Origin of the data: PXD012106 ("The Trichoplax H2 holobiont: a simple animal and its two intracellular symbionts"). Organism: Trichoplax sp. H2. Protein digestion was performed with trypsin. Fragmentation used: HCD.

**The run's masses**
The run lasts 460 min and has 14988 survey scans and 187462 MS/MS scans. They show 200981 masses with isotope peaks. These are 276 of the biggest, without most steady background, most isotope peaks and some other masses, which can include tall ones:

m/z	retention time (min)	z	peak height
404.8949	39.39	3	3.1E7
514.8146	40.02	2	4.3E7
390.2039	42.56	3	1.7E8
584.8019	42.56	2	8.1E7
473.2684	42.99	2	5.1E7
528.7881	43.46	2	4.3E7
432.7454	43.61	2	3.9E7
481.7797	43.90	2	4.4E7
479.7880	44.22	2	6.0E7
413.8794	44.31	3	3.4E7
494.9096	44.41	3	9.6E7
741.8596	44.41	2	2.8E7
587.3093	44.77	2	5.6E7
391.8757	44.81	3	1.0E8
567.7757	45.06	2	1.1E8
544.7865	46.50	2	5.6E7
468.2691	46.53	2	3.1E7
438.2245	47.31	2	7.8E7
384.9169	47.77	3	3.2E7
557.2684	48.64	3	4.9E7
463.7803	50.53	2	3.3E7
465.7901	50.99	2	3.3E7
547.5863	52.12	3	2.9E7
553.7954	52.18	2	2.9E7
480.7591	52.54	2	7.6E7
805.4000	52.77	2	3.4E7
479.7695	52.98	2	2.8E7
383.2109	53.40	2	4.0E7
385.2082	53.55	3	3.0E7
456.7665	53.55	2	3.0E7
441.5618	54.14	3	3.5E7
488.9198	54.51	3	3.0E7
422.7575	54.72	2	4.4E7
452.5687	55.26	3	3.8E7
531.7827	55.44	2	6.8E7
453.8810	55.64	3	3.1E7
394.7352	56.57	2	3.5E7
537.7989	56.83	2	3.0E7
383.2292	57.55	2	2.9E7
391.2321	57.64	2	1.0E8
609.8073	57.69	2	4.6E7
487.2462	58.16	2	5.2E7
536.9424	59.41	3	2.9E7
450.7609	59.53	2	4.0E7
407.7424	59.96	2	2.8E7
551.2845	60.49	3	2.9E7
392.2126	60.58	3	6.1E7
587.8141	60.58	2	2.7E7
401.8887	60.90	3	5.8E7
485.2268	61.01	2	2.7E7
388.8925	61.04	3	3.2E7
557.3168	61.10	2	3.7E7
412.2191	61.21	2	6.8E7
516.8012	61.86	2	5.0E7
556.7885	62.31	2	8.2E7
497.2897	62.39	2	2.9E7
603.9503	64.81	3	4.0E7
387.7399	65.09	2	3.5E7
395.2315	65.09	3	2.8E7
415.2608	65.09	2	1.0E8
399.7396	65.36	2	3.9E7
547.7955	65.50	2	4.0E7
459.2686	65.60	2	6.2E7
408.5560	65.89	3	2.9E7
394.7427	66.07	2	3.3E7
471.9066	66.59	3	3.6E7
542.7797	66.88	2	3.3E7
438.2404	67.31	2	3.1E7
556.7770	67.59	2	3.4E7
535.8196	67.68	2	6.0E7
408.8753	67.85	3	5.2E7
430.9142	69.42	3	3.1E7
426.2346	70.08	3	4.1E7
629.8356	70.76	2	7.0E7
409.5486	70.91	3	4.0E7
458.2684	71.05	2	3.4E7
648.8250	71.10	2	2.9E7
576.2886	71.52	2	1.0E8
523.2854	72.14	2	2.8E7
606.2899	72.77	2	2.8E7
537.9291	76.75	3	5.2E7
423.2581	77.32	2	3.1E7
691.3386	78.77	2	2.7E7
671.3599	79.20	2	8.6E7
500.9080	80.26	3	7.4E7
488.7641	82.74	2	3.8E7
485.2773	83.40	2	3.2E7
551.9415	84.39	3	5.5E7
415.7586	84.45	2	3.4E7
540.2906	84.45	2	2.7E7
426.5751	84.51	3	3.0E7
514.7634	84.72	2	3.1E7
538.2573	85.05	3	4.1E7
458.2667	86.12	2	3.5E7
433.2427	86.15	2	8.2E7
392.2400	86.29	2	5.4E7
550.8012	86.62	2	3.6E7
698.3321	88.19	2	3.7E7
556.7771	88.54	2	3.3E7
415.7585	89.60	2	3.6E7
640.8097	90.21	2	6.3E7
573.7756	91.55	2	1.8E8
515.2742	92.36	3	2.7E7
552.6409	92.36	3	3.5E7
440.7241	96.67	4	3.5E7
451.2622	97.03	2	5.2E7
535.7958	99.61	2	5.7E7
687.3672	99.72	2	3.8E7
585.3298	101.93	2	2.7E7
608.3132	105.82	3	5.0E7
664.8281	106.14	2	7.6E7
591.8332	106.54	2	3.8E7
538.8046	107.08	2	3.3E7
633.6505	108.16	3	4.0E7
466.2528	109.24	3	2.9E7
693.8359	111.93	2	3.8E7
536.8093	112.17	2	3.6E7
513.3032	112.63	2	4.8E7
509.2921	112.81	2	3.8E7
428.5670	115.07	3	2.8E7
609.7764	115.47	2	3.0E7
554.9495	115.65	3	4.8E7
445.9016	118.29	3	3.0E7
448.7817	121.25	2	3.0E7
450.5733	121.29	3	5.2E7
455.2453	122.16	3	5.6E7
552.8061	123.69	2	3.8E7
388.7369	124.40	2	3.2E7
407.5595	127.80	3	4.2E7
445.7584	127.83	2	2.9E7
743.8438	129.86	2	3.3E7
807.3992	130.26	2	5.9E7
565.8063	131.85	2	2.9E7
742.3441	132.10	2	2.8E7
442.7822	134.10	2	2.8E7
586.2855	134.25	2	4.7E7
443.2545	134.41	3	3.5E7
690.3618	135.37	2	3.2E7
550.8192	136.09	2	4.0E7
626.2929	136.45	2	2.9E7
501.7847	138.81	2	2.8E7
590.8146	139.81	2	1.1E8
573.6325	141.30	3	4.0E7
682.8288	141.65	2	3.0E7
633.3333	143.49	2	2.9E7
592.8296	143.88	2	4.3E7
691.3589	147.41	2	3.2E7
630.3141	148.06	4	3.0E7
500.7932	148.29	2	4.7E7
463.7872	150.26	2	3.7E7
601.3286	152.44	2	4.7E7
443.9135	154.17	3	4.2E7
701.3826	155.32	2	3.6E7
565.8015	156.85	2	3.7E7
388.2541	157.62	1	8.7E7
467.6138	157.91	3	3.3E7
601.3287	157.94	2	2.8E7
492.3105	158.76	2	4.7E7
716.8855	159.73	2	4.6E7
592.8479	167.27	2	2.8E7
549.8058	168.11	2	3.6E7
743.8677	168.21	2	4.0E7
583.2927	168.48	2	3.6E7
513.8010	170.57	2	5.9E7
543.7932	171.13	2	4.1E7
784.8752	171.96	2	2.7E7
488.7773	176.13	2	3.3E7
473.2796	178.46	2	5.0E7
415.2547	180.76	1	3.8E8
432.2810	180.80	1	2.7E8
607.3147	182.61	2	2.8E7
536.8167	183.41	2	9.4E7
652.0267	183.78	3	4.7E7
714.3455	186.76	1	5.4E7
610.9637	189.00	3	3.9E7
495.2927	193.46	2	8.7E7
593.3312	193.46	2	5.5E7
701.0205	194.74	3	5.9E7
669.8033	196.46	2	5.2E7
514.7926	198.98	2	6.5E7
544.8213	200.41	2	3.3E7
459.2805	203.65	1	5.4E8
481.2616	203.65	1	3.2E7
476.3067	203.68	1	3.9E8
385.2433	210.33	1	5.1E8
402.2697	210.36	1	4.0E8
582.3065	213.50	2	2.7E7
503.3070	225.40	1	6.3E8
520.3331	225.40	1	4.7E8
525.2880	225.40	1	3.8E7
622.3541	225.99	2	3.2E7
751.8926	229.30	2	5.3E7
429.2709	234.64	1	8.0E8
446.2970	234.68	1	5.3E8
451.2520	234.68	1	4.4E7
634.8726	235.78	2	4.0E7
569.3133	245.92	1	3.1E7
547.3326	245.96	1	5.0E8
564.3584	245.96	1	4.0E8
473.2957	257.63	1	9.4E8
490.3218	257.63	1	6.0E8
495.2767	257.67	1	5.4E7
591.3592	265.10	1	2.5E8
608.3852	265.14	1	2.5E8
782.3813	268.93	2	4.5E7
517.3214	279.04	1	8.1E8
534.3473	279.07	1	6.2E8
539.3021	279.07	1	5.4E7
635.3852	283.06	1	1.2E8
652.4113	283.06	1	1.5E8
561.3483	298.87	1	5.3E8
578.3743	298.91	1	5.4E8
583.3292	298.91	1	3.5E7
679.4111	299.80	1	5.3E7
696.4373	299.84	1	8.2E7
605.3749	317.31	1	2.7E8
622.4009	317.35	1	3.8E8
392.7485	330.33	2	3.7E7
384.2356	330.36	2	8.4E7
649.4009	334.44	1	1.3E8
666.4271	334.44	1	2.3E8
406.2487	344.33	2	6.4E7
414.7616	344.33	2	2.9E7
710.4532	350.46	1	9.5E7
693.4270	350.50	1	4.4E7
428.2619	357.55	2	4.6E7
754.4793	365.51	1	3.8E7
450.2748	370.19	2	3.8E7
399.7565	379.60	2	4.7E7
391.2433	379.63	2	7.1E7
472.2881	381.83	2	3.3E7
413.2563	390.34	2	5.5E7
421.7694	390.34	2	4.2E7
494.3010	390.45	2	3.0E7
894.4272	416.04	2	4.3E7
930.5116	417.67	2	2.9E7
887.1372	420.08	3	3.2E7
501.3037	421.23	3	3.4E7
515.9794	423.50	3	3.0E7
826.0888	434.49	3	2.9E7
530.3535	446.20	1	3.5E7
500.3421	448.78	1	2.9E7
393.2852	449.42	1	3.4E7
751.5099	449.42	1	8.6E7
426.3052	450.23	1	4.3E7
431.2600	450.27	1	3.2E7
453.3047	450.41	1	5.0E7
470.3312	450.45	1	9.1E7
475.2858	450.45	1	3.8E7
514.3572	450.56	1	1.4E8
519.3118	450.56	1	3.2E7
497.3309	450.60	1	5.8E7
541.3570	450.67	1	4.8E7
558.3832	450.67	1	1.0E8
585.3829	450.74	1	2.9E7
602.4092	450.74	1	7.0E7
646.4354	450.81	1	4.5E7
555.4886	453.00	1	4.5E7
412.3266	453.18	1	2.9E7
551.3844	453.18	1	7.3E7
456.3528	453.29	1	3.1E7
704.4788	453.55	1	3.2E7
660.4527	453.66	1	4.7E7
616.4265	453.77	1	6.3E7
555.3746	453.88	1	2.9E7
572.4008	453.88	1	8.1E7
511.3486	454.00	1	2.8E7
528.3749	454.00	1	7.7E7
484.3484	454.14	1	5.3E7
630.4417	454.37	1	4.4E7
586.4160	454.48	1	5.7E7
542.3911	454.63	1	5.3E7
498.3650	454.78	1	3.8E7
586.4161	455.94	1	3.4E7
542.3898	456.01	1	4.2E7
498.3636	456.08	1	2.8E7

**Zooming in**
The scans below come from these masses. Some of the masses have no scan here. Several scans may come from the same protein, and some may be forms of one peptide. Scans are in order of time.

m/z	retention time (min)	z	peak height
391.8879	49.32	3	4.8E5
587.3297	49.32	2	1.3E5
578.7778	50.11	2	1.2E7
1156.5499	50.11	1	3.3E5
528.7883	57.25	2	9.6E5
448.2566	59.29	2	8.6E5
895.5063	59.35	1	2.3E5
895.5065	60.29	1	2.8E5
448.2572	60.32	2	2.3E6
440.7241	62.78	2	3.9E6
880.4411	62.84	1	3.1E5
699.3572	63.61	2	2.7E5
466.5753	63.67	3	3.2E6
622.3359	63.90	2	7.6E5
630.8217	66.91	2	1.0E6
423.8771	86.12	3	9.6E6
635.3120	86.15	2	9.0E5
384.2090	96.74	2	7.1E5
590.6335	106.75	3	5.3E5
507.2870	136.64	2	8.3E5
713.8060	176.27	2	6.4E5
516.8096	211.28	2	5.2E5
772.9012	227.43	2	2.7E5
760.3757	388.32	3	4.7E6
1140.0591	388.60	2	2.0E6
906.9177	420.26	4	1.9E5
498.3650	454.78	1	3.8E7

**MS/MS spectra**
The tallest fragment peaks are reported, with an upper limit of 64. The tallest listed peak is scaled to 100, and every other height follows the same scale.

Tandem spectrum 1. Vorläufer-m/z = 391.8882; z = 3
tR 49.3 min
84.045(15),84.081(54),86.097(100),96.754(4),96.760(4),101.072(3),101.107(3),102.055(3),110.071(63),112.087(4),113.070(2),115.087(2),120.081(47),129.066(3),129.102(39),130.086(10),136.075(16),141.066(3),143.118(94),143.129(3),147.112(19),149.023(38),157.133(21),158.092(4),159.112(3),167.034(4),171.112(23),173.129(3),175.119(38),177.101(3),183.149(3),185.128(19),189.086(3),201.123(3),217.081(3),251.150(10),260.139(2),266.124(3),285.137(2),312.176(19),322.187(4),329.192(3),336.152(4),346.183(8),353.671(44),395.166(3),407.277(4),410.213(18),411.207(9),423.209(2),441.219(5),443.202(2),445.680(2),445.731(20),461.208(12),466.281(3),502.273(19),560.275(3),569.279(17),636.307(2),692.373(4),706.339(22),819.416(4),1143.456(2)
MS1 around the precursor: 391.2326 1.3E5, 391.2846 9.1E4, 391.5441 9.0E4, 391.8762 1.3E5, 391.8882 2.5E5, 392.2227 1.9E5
Likeliest peptide: AVLALHQEHR
Match probability: 99%
Competing matches: nothing close
Protein: Serine/threonine-protein kinase TOR (TRIADDRAFT_57462, B3RZI2, Trichoplax adhaerens)
Peaks accounted for:
86.097: imm L/I
143.118: a2
110.071: imm H
353.671: y5^2+
175.119: y1
171.112: b2
706.339: y5
157.133: LA-28 internal
445.731: y7^2+
502.273: y8^2+
185.128: LA internal
312.176: y2
410.213: y6^2+
569.279: y4
84.045: imm E-18
251.150: LH internal
441.219: y3
158.092: y1-17
112.087: imm R-17
819.416: y6
322.187: ALH internal
102.055: imm E
395.166: HQE internal
266.124: HQ internal
101.072: imm Q
423.209: y3-18

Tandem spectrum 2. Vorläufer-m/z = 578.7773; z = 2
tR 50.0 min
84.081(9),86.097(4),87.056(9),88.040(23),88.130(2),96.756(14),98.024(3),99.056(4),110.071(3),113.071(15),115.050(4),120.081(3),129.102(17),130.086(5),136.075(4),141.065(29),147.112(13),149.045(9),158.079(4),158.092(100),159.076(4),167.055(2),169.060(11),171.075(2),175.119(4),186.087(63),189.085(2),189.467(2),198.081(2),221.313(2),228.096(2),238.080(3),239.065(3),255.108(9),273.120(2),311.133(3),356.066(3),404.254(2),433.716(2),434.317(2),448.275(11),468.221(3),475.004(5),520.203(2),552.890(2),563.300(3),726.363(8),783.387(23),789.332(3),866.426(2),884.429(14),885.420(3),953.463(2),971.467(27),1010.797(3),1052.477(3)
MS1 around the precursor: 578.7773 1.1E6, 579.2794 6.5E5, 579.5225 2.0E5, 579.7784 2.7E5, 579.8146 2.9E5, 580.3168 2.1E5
Likeliest peptide: NASTGYDTTVK
Match probability: 99%
Competing matches: nothing close
Protein: 60S ribosomal protein L3 (TRIADDRAFT_63703, B3RMI6, Trichoplax adhaerens)
Peaks accounted for:
158.092: a2
186.087: b2
141.065: AS-18 internal
971.467: y9
88.040: imm D
783.387: y7
129.102: y1-18
884.429: y8
147.112: y1
448.275: y4
169.060: b2-17
84.081: imm K-17
87.056: a1
255.108: b3-18
726.363: y6
130.086: y1-17
159.076: AS internal
136.075: imm Y
563.300: y5
953.463: y9-18
171.075: ST-18 internal
273.120: b3
866.426: y8-18
433.716: y8-18^2+
189.085: ST internal

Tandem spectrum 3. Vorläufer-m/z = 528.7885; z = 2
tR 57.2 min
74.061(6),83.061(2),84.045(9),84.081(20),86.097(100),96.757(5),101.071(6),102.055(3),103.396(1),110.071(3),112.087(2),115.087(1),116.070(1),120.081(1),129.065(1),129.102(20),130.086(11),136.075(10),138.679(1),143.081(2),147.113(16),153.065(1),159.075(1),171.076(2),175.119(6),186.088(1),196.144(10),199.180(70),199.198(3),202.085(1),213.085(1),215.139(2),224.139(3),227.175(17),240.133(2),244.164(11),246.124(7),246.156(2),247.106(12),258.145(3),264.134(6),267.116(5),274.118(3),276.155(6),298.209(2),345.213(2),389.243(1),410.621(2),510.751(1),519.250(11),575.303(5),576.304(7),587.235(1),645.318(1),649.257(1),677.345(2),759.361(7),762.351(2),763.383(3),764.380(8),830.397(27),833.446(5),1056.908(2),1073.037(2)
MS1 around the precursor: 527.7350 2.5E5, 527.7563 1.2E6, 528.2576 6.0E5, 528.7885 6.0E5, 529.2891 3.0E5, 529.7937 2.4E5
Likeliest peptide: LIANDNATPK
Match probability: 99%
Competing matches: nothing close
Protein: Uncharacterized protein (TRIADDRAFT_58521, B3S2X7, Trichoplax adhaerens)
Peaks accounted for:
86.097: imm L/I
199.180: a2
830.397: y8
84.081: imm K-17
129.102: y1-18
227.175: b2
147.113: y1
244.164: y2
130.086: y1-17
759.361: y7
74.061: imm T
345.213: y3
298.209: b3
645.318: y6
186.088: AN internal

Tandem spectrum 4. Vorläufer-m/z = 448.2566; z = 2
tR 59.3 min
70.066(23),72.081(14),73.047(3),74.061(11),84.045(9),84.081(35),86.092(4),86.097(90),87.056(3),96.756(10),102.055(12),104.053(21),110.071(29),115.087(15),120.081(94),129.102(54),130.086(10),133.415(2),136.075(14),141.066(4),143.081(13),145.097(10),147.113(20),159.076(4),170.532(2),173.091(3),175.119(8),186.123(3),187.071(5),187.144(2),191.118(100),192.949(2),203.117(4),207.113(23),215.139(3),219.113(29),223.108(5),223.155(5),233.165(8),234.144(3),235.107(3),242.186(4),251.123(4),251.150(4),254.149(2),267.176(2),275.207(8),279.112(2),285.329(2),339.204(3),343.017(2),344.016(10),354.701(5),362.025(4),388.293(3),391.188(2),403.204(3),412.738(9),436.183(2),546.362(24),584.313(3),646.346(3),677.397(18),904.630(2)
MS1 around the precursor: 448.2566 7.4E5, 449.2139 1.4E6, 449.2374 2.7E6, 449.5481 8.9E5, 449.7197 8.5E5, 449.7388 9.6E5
Likeliest peptide: AFMGTLKK
Match probability: 99%
Competing matches: nothing close
Protein: 60S ribosomal protein L3 (TRIADDRAFT_63703, B3RMI6, Trichoplax adhaerens)
Peaks accounted for:
191.118: a2
120.081: imm F
86.097: imm L/I
129.102: y1-18
84.081: imm K-17
219.113: b2
546.362: y5
104.053: imm M
147.113: y1
677.397: y6
74.061: imm T
130.086: y1-17
412.738: y7^2+
275.207: y2
242.186: LK internal
159.076: GT internal
141.066: GT-18 internal
388.293: y3
215.139: TL internal
339.204: y6^2+
403.204: MGTL internal
187.144: TL-28 internal

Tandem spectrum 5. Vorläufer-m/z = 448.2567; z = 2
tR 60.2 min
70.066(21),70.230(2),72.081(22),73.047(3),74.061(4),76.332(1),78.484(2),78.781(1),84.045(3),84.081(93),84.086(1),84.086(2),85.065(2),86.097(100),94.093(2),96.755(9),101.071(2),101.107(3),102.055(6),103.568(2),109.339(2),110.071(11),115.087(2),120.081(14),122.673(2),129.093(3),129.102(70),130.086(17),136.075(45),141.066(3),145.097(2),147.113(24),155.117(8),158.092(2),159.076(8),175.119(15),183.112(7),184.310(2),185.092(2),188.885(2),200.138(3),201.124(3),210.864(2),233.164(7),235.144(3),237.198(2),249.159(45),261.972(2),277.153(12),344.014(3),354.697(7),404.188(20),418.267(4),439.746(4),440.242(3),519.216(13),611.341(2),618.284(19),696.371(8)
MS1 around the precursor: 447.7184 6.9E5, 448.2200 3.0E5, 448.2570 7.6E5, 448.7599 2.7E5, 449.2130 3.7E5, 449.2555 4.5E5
Likeliest peptide: KAFMGTLK
Match probability: 85%
Competing matches: another sequence or form 15%
Protein: 60S ribosomal protein L3 (TRIADDRAFT_63703, B3RMI6, Trichoplax adhaerens)
Peaks accounted for:
86.097: imm L/I
84.081: imm K-17
129.102: y1-18
147.113: y1
130.086: y1-17
120.081: imm F
696.371: y6
183.112: b2-17
74.061: imm T
439.746: precursor-17^2+
418.267: y4
101.107: a1
201.124: y4-17^2+
200.138: b2

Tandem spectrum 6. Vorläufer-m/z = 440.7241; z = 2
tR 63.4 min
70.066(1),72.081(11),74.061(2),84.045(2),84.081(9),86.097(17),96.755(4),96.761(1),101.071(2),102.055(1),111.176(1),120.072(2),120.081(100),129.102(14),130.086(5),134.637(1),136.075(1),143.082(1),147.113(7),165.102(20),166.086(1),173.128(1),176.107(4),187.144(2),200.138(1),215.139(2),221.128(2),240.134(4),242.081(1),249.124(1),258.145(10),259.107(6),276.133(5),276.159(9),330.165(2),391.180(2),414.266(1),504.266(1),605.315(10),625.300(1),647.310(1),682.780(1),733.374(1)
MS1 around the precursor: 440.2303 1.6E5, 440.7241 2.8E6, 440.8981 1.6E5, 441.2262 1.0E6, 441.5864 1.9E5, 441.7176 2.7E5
Likeliest peptide: FQTLDEK
Match probability: 99%
Competing matches: nothing close
Protein: 60S ribosomal protein L3 (TRIADDRAFT_63703, B3RMI6, Trichoplax adhaerens)
Peaks accounted for:
120.081: imm F
86.097: imm L/I
129.102: y1-18
605.315: y5
258.145: y2-18
84.081: imm K-17
276.159: y2
147.113: y1
259.107: b2-17
276.133: b2
130.086: y1-17
84.045: imm E-18
391.180: y3
74.061: imm T
101.071: imm Q
187.144: TL-28 internal
215.139: TL internal
330.165: TLD internal
102.055: imm E
504.266: y4
733.374: y6

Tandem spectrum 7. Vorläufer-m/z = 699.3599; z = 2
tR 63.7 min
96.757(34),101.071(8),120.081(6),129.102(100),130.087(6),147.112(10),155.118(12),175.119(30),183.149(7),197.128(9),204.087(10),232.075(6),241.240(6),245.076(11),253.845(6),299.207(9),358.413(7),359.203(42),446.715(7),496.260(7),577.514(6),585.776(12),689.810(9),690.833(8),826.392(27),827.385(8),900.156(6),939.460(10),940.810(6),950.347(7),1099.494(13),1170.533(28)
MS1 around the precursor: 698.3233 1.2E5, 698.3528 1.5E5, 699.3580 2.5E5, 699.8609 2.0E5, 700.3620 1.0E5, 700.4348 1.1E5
Likeliest peptide: KVAC[Carbamidomethyl]IGSWHPSR
Match probability: 99%
Competing matches: nothing close
Protein: 60S ribosomal protein L3 (TRIADDRAFT_63703, B3RMI6, Trichoplax adhaerens)
Peaks accounted for:
359.203: y3
175.119: y1
1170.533: y10
826.392: y7
1099.494: y9
585.776: y10^2+
299.207: b3
496.260: y4

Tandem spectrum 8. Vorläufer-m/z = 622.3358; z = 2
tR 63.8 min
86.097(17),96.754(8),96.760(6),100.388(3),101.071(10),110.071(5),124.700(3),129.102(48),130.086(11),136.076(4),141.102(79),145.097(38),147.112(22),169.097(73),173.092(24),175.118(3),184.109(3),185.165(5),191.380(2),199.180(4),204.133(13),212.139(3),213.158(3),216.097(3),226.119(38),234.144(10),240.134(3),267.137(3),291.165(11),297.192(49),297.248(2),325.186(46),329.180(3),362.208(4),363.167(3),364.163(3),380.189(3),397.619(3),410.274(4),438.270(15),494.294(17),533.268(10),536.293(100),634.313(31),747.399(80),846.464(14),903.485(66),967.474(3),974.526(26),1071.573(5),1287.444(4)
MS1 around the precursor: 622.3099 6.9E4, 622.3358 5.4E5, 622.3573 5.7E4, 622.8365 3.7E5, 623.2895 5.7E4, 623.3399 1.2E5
Likeliest peptide: TAPAGVITNQGSK
Match probability: 99%
Competing matches: nothing close
Protein: Uncharacterized protein (TRIADDRAFT_54225, B3RRG1, Trichoplax adhaerens)
Peaks accounted for:
536.293: y11^2+
747.399: y7
141.102: AP-28 internal
169.097: AP internal
903.485: y9
129.102: y1-18
325.186: PAGV internal
145.097: a2
226.119: PAG internal
634.313: y6
974.526: y10
173.092: b2
147.112: y1
86.097: imm L/I
438.270: PAGVI internal
846.464: y8
291.165: y3
130.086: y1-17
533.268: y5
101.071: imm Q
234.144: y2
1071.573: y11
185.165: VI-28 internal
329.180: ITN internal
380.189: b5-18
213.158: VI internal
216.097: TN internal
240.134: APA internal

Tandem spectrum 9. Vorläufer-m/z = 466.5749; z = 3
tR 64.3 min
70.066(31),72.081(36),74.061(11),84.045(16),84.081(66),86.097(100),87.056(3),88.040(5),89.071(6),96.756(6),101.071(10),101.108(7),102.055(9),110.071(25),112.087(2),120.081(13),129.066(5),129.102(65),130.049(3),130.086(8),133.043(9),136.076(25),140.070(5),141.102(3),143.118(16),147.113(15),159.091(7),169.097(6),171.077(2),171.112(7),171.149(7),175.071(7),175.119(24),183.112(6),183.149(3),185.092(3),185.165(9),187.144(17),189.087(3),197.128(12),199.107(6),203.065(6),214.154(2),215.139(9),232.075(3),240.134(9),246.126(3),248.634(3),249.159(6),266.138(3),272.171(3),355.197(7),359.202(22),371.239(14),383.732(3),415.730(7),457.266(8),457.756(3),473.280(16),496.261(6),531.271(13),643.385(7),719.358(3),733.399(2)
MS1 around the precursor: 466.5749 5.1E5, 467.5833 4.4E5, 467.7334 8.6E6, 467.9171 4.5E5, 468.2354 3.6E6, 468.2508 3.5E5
Same neutral mass as scan 7, at another charge. Recurring here: scan 7's y1, y3 and y4.
Likeliest peptide: KVAC[Carbamidomethyl]IGSWHPSR
Match probability: 85%
Competing matches: another sequence or form 15%
Protein: 60S ribosomal protein L3 (TRIADDRAFT_63703, B3RMI6, Trichoplax adhaerens)
Peaks accounted for:
86.097: imm L/I
84.081: imm K-17
72.081: imm V
70.066: imm P
110.071: imm H
175.119: y1
359.202: y3
133.043: imm C(cam)
159.091: imm W
101.108: a1
496.261: y4
141.102: b3-18^2+
248.634: y4^2+
112.087: imm R-17

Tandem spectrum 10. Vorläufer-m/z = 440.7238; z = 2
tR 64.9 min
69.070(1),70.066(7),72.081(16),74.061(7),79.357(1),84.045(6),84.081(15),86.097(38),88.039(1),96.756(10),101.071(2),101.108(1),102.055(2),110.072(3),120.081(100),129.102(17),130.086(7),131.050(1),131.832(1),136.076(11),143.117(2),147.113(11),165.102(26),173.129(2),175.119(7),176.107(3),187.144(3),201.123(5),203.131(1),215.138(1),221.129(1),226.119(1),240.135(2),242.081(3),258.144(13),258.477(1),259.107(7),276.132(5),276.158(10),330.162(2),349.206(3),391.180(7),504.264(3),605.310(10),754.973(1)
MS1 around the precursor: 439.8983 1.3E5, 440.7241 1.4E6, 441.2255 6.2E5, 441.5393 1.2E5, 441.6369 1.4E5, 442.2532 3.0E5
Same precursor as scan 6, but 2 min later. Recurring here: scan 6's b2, y1, y2, y3, y4 and y5.
Likeliest peptide: FQTLDEK
Match probability: 99%
Competing matches: nothing close
Protein: 60S ribosomal protein L3 (TRIADDRAFT_63703, B3RMI6, Trichoplax adhaerens)
Peaks accounted for:
120.081: imm F
86.097: imm L/I
129.102: y1-18
84.081: imm K-17
258.144: y2-18
147.113: y1
276.158: y2
605.310: y5
259.107: b2-17
130.086: y1-17
74.061: imm T
391.180: y3
84.045: imm E-18
276.132: b2
187.144: TL-28 internal
504.264: y4
101.071: imm Q
330.162: TLD internal
102.055: imm E
88.039: imm D
215.138: TL internal
101.108: imm K

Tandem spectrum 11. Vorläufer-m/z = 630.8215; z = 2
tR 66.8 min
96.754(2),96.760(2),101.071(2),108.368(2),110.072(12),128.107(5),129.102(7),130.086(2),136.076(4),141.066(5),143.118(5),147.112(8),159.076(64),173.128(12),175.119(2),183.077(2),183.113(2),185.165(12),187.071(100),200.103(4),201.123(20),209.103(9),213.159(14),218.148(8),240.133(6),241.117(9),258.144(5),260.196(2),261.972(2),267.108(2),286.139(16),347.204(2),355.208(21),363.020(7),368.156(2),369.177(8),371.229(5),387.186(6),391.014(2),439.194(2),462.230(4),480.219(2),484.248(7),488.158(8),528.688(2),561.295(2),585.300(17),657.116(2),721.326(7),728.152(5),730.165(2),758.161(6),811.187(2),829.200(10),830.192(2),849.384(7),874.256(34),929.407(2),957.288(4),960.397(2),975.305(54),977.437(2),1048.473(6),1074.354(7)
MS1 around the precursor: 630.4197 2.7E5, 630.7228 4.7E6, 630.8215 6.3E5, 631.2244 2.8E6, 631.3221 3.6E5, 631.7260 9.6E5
Likeliest peptide: VLAQQC[Carbamidomethyl]VDTAR
Match probability: 90%
Competing matches: nothing close
Protein: Serine/threonine-protein kinase TOR (TRIADDRAFT_57462, B3RZI2, Trichoplax adhaerens)
Peaks accounted for:
213.159: b2
185.165: a2
721.326: y6
849.384: y7
1048.473: y9
462.230: y4
347.204: y3
175.119: y1
480.219: y8-18^2+
561.295: y5
101.071: imm Q
977.437: y8

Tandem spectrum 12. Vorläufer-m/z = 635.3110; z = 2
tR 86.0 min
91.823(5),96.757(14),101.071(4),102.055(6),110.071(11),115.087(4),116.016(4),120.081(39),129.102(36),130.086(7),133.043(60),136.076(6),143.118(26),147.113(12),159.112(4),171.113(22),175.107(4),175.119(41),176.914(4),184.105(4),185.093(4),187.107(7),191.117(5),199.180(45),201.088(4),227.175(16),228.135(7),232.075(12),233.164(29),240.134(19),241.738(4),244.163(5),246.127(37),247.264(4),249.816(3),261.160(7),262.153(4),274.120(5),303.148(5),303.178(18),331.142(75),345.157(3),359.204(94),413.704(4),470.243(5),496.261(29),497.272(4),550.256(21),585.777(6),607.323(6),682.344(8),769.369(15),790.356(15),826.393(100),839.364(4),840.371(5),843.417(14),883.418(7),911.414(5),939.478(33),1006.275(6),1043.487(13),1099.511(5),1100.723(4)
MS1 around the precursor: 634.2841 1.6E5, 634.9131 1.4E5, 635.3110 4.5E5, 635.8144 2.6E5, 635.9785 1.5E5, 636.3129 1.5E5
Relative to scan 9, the neutral mass is about 128.10 Da lighter. Shared peaks include that scan's y1, y3 and y4.
Likeliest peptide: VAC[Carbamidomethyl]IGSWHPSR
Match probability: 99%
Competing matches: nothing close
Protein: 60S ribosomal protein L3 (TRIADDRAFT_63703, B3RMI6, Trichoplax adhaerens)
Peaks accounted for:
826.393: y7
359.204: y3
331.142: b3
133.043: imm C(cam)
175.119: y1
246.127: C[Carbamidomethyl]I-28 internal
939.478: y8
496.261: y4
143.118: a2
171.113: b2
550.256: y9^2+
769.369: y6
232.075: AC[Carbamidomethyl] internal
110.071: imm H
682.344: y5
883.418: a8
585.777: y10^2+
911.414: b8
470.243: y8^2+
303.148: a3
1099.511: y9
274.120: C[Carbamidomethyl]I internal
262.153: y2
413.704: y7^2+
185.093: PS internal
345.157: AC[Carbamidomethyl]I internal

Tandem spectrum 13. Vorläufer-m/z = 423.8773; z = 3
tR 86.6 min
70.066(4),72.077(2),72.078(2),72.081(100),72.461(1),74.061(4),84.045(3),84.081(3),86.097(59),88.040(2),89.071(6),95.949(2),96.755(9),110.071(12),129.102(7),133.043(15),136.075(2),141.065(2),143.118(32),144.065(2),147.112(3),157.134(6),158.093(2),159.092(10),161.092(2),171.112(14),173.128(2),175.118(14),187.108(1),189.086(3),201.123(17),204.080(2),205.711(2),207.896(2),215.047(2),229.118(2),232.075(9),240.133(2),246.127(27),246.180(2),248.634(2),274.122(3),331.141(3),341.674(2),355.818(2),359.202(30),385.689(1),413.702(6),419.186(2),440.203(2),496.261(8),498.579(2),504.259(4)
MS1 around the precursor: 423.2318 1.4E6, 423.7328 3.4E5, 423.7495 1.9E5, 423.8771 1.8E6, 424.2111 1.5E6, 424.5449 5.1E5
Same neutral mass as scan 12, in a different charge state. Recurring here: that scan's b2, b3, y1, y3, y4 and y7^2+.
Likeliest peptide: VAC[Carbamidomethyl]IGSWHPSR
Match probability: 99%
Competing matches: nothing close
Protein: 60S ribosomal protein L3 (TRIADDRAFT_63703, B3RMI6, Trichoplax adhaerens)
Peaks accounted for:
72.081: imm V
86.097: imm L/I
143.118: a2
359.202: y3
246.127: C[Carbamidomethyl]I-28 internal
133.043: imm C(cam)
175.118: y1
171.112: b2
110.071: imm H
159.092: imm W
232.075: AC[Carbamidomethyl] internal
496.261: y4
413.702: y7^2+
70.066: imm P
274.122: C[Carbamidomethyl]I internal
331.141: b3
204.080: AC[Carbamidomethyl]-28 internal
248.634: y4^2+
158.093: y1-17
341.674: y5^2+

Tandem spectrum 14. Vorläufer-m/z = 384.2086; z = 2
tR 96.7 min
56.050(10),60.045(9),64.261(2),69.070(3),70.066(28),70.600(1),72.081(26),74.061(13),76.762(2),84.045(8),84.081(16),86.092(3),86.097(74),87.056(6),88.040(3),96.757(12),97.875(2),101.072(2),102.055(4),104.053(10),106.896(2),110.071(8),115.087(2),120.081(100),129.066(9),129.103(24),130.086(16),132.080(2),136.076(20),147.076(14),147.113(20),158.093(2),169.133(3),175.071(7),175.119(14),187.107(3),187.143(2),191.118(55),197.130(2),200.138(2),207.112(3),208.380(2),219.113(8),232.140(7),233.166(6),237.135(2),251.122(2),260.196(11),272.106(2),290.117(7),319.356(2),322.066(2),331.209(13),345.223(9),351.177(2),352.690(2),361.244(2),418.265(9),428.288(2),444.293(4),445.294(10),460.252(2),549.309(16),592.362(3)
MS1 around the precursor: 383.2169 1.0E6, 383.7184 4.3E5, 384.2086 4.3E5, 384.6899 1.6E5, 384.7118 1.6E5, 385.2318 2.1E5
Against scan 4, this peptide measures about 128.10 Da lighter. Shared peaks include that scan's b2 and y1. Moved by the same mass: scan 4's y3 to 260.196 (y2 here), y5 to 418.265 (y4 here), y6 to 549.309 (y5 here).
Likeliest peptide: AFMGTLK
Match probability: 99%
Competing matches: nothing close
Protein: 60S ribosomal protein L3 (TRIADDRAFT_63703, B3RMI6, Trichoplax adhaerens)
Peaks accounted for:
120.081: imm F
86.097: imm L/I
191.118: a2
129.103: y1-18
147.113: y1
84.081: imm K-17
549.309: y5
130.086: y1-17
74.061: imm T
260.196: y2
104.053: imm M
418.265: y4
219.113: b2
290.117: MGT internal
272.106: MGT-18 internal
361.244: y3

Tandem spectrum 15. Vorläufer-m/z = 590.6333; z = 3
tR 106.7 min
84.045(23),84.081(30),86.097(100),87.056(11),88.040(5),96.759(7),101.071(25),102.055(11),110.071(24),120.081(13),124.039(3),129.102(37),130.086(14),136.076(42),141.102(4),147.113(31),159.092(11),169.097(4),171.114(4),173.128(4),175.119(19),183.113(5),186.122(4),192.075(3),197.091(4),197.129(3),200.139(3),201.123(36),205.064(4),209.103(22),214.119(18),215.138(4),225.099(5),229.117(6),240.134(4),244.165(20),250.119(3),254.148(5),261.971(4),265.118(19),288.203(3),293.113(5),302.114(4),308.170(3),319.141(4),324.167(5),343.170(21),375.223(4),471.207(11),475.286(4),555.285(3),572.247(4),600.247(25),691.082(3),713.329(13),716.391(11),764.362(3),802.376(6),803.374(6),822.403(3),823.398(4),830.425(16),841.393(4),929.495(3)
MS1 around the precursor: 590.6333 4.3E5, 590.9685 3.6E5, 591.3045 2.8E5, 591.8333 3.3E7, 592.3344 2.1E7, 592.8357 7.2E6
Likeliest peptide: SHVM[Oxidation]EIQVNGGNIVEK
Match probability: 99%
Competing matches: nothing close
Protein: 60S ribosomal protein L3 (TRIADDRAFT_63703, B3RMI6, Trichoplax adhaerens)
Peaks accounted for:
86.097: imm L/I
129.102: y1-18
147.113: y1
84.081: imm K-17
101.071: imm Q
600.247: b5
110.071: imm H
84.045: imm E-18
830.425: y8
130.086: y1-17
713.329: b6
102.055: imm E
87.056: imm N
716.391: y7
471.207: b4
803.374: b15-18^2+
324.167: b3
225.099: b2
375.223: y3
841.393: b7
572.247: a5
929.495: y9

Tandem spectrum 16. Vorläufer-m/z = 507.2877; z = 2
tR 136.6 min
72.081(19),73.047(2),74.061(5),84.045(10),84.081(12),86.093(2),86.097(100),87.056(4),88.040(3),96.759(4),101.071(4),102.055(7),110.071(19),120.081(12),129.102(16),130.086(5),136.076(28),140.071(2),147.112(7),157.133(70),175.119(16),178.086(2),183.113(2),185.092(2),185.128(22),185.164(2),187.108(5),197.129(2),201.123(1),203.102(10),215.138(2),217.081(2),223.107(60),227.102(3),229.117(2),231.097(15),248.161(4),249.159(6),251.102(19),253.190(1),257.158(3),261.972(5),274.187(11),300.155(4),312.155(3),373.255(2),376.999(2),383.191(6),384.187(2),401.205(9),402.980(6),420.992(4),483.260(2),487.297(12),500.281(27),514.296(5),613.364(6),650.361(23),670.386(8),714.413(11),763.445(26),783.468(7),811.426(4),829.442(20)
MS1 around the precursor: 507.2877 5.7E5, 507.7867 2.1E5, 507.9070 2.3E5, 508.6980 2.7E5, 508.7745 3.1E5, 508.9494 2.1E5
Likeliest peptide: AIDTLPEVR
Match probability: 90%
Competing matches: nothing close
Protein: Serine/threonine-protein kinase TOR (TRIADDRAFT_57462, B3RZI2, Trichoplax adhaerens)
Peaks accounted for:
86.097: imm L/I
157.133: a2
500.281: y4
185.128: b2
829.442: y7
72.081: imm V
175.119: y1
274.187: y2
714.413: y6
84.045: imm E-18
401.205: b4
102.055: imm E
613.364: y5
383.191: b4-18
74.061: imm T
300.155: b3
811.426: y7-18
88.040: imm D
257.158: y2-17
227.102: PE internal
483.260: y4-17
217.081: DT internal
229.117: ID internal
197.129: TL-18 internal
215.138: TL internal
201.123: ID-28 internal

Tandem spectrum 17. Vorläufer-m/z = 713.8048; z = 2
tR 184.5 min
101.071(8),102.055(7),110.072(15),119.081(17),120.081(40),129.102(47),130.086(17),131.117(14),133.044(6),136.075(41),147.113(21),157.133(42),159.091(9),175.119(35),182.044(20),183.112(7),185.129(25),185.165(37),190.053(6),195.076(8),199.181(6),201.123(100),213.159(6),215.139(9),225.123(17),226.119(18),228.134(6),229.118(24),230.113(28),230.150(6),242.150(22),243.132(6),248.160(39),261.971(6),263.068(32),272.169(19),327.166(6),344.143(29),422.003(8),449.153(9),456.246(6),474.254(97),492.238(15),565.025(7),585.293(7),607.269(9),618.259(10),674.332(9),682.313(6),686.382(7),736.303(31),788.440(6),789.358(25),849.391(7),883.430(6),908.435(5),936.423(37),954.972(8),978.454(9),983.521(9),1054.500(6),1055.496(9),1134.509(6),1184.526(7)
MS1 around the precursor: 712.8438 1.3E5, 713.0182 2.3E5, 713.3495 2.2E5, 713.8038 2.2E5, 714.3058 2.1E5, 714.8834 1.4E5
Likeliest peptide: no confident match

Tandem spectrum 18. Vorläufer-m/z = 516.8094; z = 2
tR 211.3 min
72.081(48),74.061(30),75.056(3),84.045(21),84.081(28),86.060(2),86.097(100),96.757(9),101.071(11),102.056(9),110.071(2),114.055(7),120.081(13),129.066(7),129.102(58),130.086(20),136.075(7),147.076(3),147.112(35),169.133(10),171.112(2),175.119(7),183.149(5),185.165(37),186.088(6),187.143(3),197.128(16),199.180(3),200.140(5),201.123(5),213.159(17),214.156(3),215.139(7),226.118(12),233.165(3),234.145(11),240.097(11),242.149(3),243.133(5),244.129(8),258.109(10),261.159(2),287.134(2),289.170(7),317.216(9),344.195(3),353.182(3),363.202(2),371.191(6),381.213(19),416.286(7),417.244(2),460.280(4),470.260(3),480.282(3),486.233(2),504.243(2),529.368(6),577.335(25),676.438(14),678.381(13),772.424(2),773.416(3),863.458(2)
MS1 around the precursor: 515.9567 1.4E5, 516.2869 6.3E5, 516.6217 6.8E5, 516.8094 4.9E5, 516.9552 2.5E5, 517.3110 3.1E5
Likeliest peptide: [Acetyl]-ADKFIVGLK
Match probability: 99%
Competing matches: nothing close
Protein: Serine/threonine-protein kinase TOR (TRIADDRAFT_57462, B3RZI2, Trichoplax adhaerens)
Peaks accounted for:
86.097: imm L/I
129.102: y1-18
72.081: imm V
147.112: y1
84.081: imm K-17
130.086: y1-17
676.438: y6
120.081: imm F
317.216: y3
416.286: y4
114.055: b1
529.368: y5
460.280: y8^2+
773.416: b7
86.060: a1
504.243: b4
486.233: b4-18
Probable co-eluting peptide: VLEQLTGQTPVFSK (3+, m/z 516.29): b2 213.159, y2 234.145, y3 381.213, b4 470.260, y4 480.282, y5 577.335, y6 678.381, y8 863.458

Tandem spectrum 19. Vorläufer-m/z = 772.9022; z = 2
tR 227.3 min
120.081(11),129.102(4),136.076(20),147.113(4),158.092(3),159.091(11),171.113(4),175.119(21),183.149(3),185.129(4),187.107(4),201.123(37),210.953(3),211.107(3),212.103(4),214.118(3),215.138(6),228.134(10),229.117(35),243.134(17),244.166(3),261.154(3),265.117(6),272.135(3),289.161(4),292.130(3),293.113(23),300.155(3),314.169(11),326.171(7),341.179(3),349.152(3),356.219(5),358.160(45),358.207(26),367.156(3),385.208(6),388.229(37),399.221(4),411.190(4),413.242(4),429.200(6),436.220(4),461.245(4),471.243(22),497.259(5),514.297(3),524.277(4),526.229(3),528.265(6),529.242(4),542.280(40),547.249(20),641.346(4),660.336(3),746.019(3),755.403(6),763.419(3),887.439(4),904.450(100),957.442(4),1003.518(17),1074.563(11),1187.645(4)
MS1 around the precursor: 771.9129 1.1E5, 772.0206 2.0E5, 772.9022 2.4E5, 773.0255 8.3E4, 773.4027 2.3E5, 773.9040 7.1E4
Likeliest peptide: DLELAVPGTYQPNK
Match probability: 99%
Competing matches: nothing close
Protein: Serine/threonine-protein kinase TOR (TRIADDRAFT_57462, B3RZI2, Trichoplax adhaerens)
Peaks accounted for:
904.450: y8
358.160: b3
542.280: b5
201.123: a2
229.117: b2
358.207: y3
471.243: b4
136.076: imm Y
547.249: PGTYQ internal
243.134: LE internal
1003.518: y9
1074.563: y10
314.169: ELA internal
265.117: TY internal
215.138: LE-28 internal
356.219: LEL internal
171.113: AV internal
212.103: PN internal
641.346: b6
185.129: LA internal
129.102: y1-18
413.242: ELAV internal
1187.645: y11
147.113: y1
341.179: y3-17
292.130: YQ internal
261.154: y2
211.107: b2-18

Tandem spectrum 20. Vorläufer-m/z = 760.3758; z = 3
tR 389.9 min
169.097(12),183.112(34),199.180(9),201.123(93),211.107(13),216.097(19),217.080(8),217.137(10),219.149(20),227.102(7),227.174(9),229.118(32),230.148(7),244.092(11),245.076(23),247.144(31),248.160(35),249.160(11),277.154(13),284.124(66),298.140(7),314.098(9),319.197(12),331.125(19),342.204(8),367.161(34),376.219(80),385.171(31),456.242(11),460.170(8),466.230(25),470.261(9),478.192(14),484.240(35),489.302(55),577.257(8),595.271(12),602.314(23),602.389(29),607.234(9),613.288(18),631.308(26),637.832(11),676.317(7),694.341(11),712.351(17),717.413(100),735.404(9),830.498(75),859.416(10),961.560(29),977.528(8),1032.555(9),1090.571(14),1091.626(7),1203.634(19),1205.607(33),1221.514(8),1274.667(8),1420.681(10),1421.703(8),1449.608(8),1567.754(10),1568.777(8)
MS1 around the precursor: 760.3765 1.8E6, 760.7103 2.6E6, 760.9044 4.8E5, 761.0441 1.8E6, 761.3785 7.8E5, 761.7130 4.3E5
Likeliest peptide: EVPADTVFSQDEMIDIIGATK
Match probability: 99%
Competing matches: nothing close
Protein: 60S ribosomal protein L3 (TRIADDRAFT_63703, B3RMI6, Trichoplax adhaerens)
Peaks accounted for:
717.413: y7
201.123: a2
376.219: y4
830.498: y8
284.124: PAD internal
489.302: y5
484.240: PADTV internal
248.160: y2
1205.607: y11
229.118: b2
385.171: PADT internal
602.389: y6
631.308: PADTVF internal
245.076: DE internal
216.097: SQ internal
331.125: SQD internal
613.288: b6
712.351: b7
478.192: FSQD internal
1090.571: y10
211.107: b2-18
169.097: PA internal
595.271: b6-18
319.197: y3
694.341: b7-18
244.092: QD internal
1567.754: y14
859.416: b8
227.174: II internal
199.180: II-28 internal
460.170: SQDE internal
217.080: DT internal
342.204: IDI internal
1449.608: b13
230.148: y2-18
Probable co-eluting peptide: VFAPEEISAMVLSK (2+, m/z 760.90): b2 247.144, y7 735.404, y9 977.528, y11 1203.634, y12 1274.667

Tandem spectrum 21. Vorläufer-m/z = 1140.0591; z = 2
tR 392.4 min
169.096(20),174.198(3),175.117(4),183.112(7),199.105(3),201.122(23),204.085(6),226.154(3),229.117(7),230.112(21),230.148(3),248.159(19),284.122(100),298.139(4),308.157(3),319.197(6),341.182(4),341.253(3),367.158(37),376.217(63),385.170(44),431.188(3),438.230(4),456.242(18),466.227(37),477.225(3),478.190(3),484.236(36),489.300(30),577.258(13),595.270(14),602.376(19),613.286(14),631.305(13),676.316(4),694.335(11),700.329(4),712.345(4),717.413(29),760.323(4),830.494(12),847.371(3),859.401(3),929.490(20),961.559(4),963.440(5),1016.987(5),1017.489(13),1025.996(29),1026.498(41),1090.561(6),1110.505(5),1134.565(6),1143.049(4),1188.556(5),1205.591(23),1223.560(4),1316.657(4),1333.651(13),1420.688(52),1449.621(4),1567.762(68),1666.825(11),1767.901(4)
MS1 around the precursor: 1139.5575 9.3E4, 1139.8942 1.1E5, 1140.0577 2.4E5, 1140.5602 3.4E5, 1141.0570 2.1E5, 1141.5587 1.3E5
Same neutral mass as scan 20, at another charge, but 3 min later. The peaks in common include scan 20's y4, y5, y6, y7, y8, y10, y11 and y14.
Likeliest peptide: EVPADTVFSQDEMIDIIGATK
Match probability: 99%
Competing matches: nothing close
Protein: 60S ribosomal protein L3 (TRIADDRAFT_63703, B3RMI6, Trichoplax adhaerens)
Peaks accounted for:
284.122: PAD internal
1567.762: y14
376.217: y4
1420.688: y13
385.170: PADT internal
1026.498: y19^2+ M+1
484.236: PADTV internal
489.300: y5
717.413: y7
1025.996: y19^2+
1205.591: y11
201.122: a2
230.112: GAT internal
169.096: PA internal
602.376: y6
248.159: y2
595.270: b6-18
613.286: b6
631.305: PADTVF internal
1333.651: y12
1017.489: y19-17^2+
830.494: y8
694.335: b7-18
1666.825: y15
229.117: b2
319.197: y3
1090.561: y10
1016.987: y19-18^2+
1188.556: y11-17
712.345: b7
1316.657: y12-17
1449.621: b13
1767.901: y16
859.401: b8
308.157: b3-18
230.148: y2-18
478.190: FSQD internal

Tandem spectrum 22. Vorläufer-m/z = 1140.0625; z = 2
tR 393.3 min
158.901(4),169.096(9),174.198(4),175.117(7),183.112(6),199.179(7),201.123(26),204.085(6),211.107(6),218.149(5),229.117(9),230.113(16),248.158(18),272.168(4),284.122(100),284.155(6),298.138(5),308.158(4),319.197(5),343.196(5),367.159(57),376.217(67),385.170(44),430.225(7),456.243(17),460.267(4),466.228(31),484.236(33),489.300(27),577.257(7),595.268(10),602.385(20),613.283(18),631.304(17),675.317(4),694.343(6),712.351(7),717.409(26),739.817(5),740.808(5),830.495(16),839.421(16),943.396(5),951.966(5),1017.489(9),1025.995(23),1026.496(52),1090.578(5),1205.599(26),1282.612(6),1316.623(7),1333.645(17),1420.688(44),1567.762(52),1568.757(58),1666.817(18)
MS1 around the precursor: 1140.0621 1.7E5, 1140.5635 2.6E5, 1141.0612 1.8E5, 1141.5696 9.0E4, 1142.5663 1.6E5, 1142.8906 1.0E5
The same neutral mass as scan 20, in a different charge state, but 3 min later. Shared peaks include that scan's y4, y5, y6, y7, y8, y10, y11 and y14.
Likeliest peptide: EVPADTVFSQDEMIDIIGATK
Match probability: 99%
Competing matches: nothing close
Protein: 60S ribosomal protein L3 (TRIADDRAFT_63703, B3RMI6, Trichoplax adhaerens)
Peaks accounted for:
284.122: PAD internal
376.217: y4
1568.757: y14 M+1
1026.496: y19^2+ M+1
1567.762: y14
385.170: PADT internal
1420.688: y13
484.236: PADTV internal
489.300: y5
1205.599: y11
717.409: y7
201.123: a2
1025.995: y19^2+
602.385: y6
1666.817: y15
613.283: b6
248.158: y2
631.304: PADTVF internal
1333.645: y12
830.495: y8
230.113: GAT internal
595.268: b6-18
169.096: PA internal
1017.489: y19-17^2+
229.117: b2
1316.623: y12-17
712.351: b7
211.107: b2-18
694.343: b7-18
319.197: y3
1090.578: y10
343.196: IGAT internal
308.158: b3-18

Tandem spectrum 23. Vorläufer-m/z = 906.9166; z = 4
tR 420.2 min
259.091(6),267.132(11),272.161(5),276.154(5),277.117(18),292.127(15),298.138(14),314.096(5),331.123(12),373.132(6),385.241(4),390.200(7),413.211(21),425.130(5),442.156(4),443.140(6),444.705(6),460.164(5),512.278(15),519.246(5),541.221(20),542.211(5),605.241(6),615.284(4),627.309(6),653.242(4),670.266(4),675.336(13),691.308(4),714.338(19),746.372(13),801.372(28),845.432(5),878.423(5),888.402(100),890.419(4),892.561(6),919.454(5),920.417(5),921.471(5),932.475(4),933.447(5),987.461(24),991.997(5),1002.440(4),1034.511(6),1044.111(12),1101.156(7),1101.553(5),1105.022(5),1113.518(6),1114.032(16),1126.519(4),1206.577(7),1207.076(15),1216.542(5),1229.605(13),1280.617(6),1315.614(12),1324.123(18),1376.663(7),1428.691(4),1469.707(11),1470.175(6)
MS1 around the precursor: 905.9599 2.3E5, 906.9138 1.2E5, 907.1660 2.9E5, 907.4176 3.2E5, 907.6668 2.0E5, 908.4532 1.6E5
Likeliest peptide: EVSNEEYQSFWDELNHQIFELVSSSDVHEK
Match probability: 90%
Competing matches: nothing close
Protein: Serine/threonine-protein kinase TOR (TRIADDRAFT_57462, B3RZI2, Trichoplax adhaerens)
Peaks accounted for:
888.402: y8
801.372: y7
987.461: y9
413.211: y3
541.221: b5-18
714.338: y6
277.117: FE internal
512.278: y4
1207.076: y20^2+ M+1
292.127: YQ internal
298.138: b3-18
1229.605: y11
331.123: SNE internal
390.200: IFE internal
1206.577: y20^2+
1376.663: y12
373.132: NEE internal
444.705: y8^2+
259.091: EE internal
627.309: y5
1113.518: y19^2+
460.164: SNEE internal
542.211: b5-17
276.154: y2
1105.022: y19-17^2+
670.266: b6-18

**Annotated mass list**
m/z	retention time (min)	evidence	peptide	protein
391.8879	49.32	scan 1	AVLALHQEHR	Serine/threonine-protein kinase TOR (B3RZI2)
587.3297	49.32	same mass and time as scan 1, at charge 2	AVLALHQEHR	Serine/threonine-protein kinase TOR (B3RZI2)
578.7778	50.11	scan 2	NASTGYDTTVK	60S ribosomal protein L3 (B3RMI6)
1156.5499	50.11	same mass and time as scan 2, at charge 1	NASTGYDTTVK	60S ribosomal protein L3 (B3RMI6)
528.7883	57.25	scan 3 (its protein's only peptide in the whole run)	LIANDNATPK	Uncharacterized protein (B3S2X7) (rests on one peptide)
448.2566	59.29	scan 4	AFMGTLKK	60S ribosomal protein L3 (B3RMI6)
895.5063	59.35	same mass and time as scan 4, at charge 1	AFMGTLKK	60S ribosomal protein L3 (B3RMI6)
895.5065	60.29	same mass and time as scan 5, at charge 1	KAFMGTLK	60S ribosomal protein L3 (B3RMI6)
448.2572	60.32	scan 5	KAFMGTLK	60S ribosomal protein L3 (B3RMI6)
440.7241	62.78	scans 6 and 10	FQTLDEK	60S ribosomal protein L3 (B3RMI6)
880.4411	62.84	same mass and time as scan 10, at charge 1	FQTLDEK	60S ribosomal protein L3 (B3RMI6)
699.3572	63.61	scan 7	KVAC[Carbamidomethyl]IGSWHPSR	60S ribosomal protein L3 (B3RMI6)
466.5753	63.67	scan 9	KVAC[Carbamidomethyl]IGSWHPSR	60S ribosomal protein L3 (B3RMI6)
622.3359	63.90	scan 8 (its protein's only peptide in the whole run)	TAPAGVITNQGSK	Uncharacterized protein (B3RRG1) (rests on one peptide)
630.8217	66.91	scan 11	VLAQQC[Carbamidomethyl]VDTAR	Serine/threonine-protein kinase TOR (B3RZI2)
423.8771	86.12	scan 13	VAC[Carbamidomethyl]IGSWHPSR	60S ribosomal protein L3 (B3RMI6)
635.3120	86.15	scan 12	VAC[Carbamidomethyl]IGSWHPSR	60S ribosomal protein L3 (B3RMI6)
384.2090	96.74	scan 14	AFMGTLK	60S ribosomal protein L3 (B3RMI6)
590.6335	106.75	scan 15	SHVM[Oxidation]EIQVNGGNIVEK	60S ribosomal protein L3 (B3RMI6)
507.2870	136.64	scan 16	AIDTLPEVR	Serine/threonine-protein kinase TOR (B3RZI2)
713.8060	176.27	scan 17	unknown	-
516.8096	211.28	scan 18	[Acetyl]-ADKFIVGLK	Serine/threonine-protein kinase TOR (B3RZI2)
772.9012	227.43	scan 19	DLELAVPGTYQPNK	Serine/threonine-protein kinase TOR (B3RZI2)
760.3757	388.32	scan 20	EVPADTVFSQDEMIDIIGATK	60S ribosomal protein L3 (B3RMI6)
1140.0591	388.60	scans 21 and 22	EVPADTVFSQDEMIDIIGATK	60S ribosomal protein L3 (B3RMI6)
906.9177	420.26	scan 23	EVSNEEYQSFWDELNHQIFELVSSSDVHEK	Serine/threonine-protein kinase TOR (B3RZI2)
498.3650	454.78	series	probably a PEG-type polymer or detergent, one of a series 44.026 Da apart in neutral mass	-

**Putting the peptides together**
- Scans 1, 11, 16, 18, 19 and 23: 6 peptides of Serine/threonine-protein kinase TOR (TRIADDRAFT_57462, B3RZI2, Trichoplax adhaerens). These scans cover residues 2-10, 34-63, 1172-1180, 1558-1578 and 2098-2111 of its 2534 residues.
- Scans 2, 4, 5, 6, 7, 9, 10, 12, 13, 14, 15, 20, 21 and 22: 9 peptides of 60S ribosomal protein L3 (TRIADDRAFT_63703, B3RMI6, Trichoplax adhaerens). These scans cover residues 184-199, 210-230, 256-267, 301-311 and 378-393 of its 399 residues.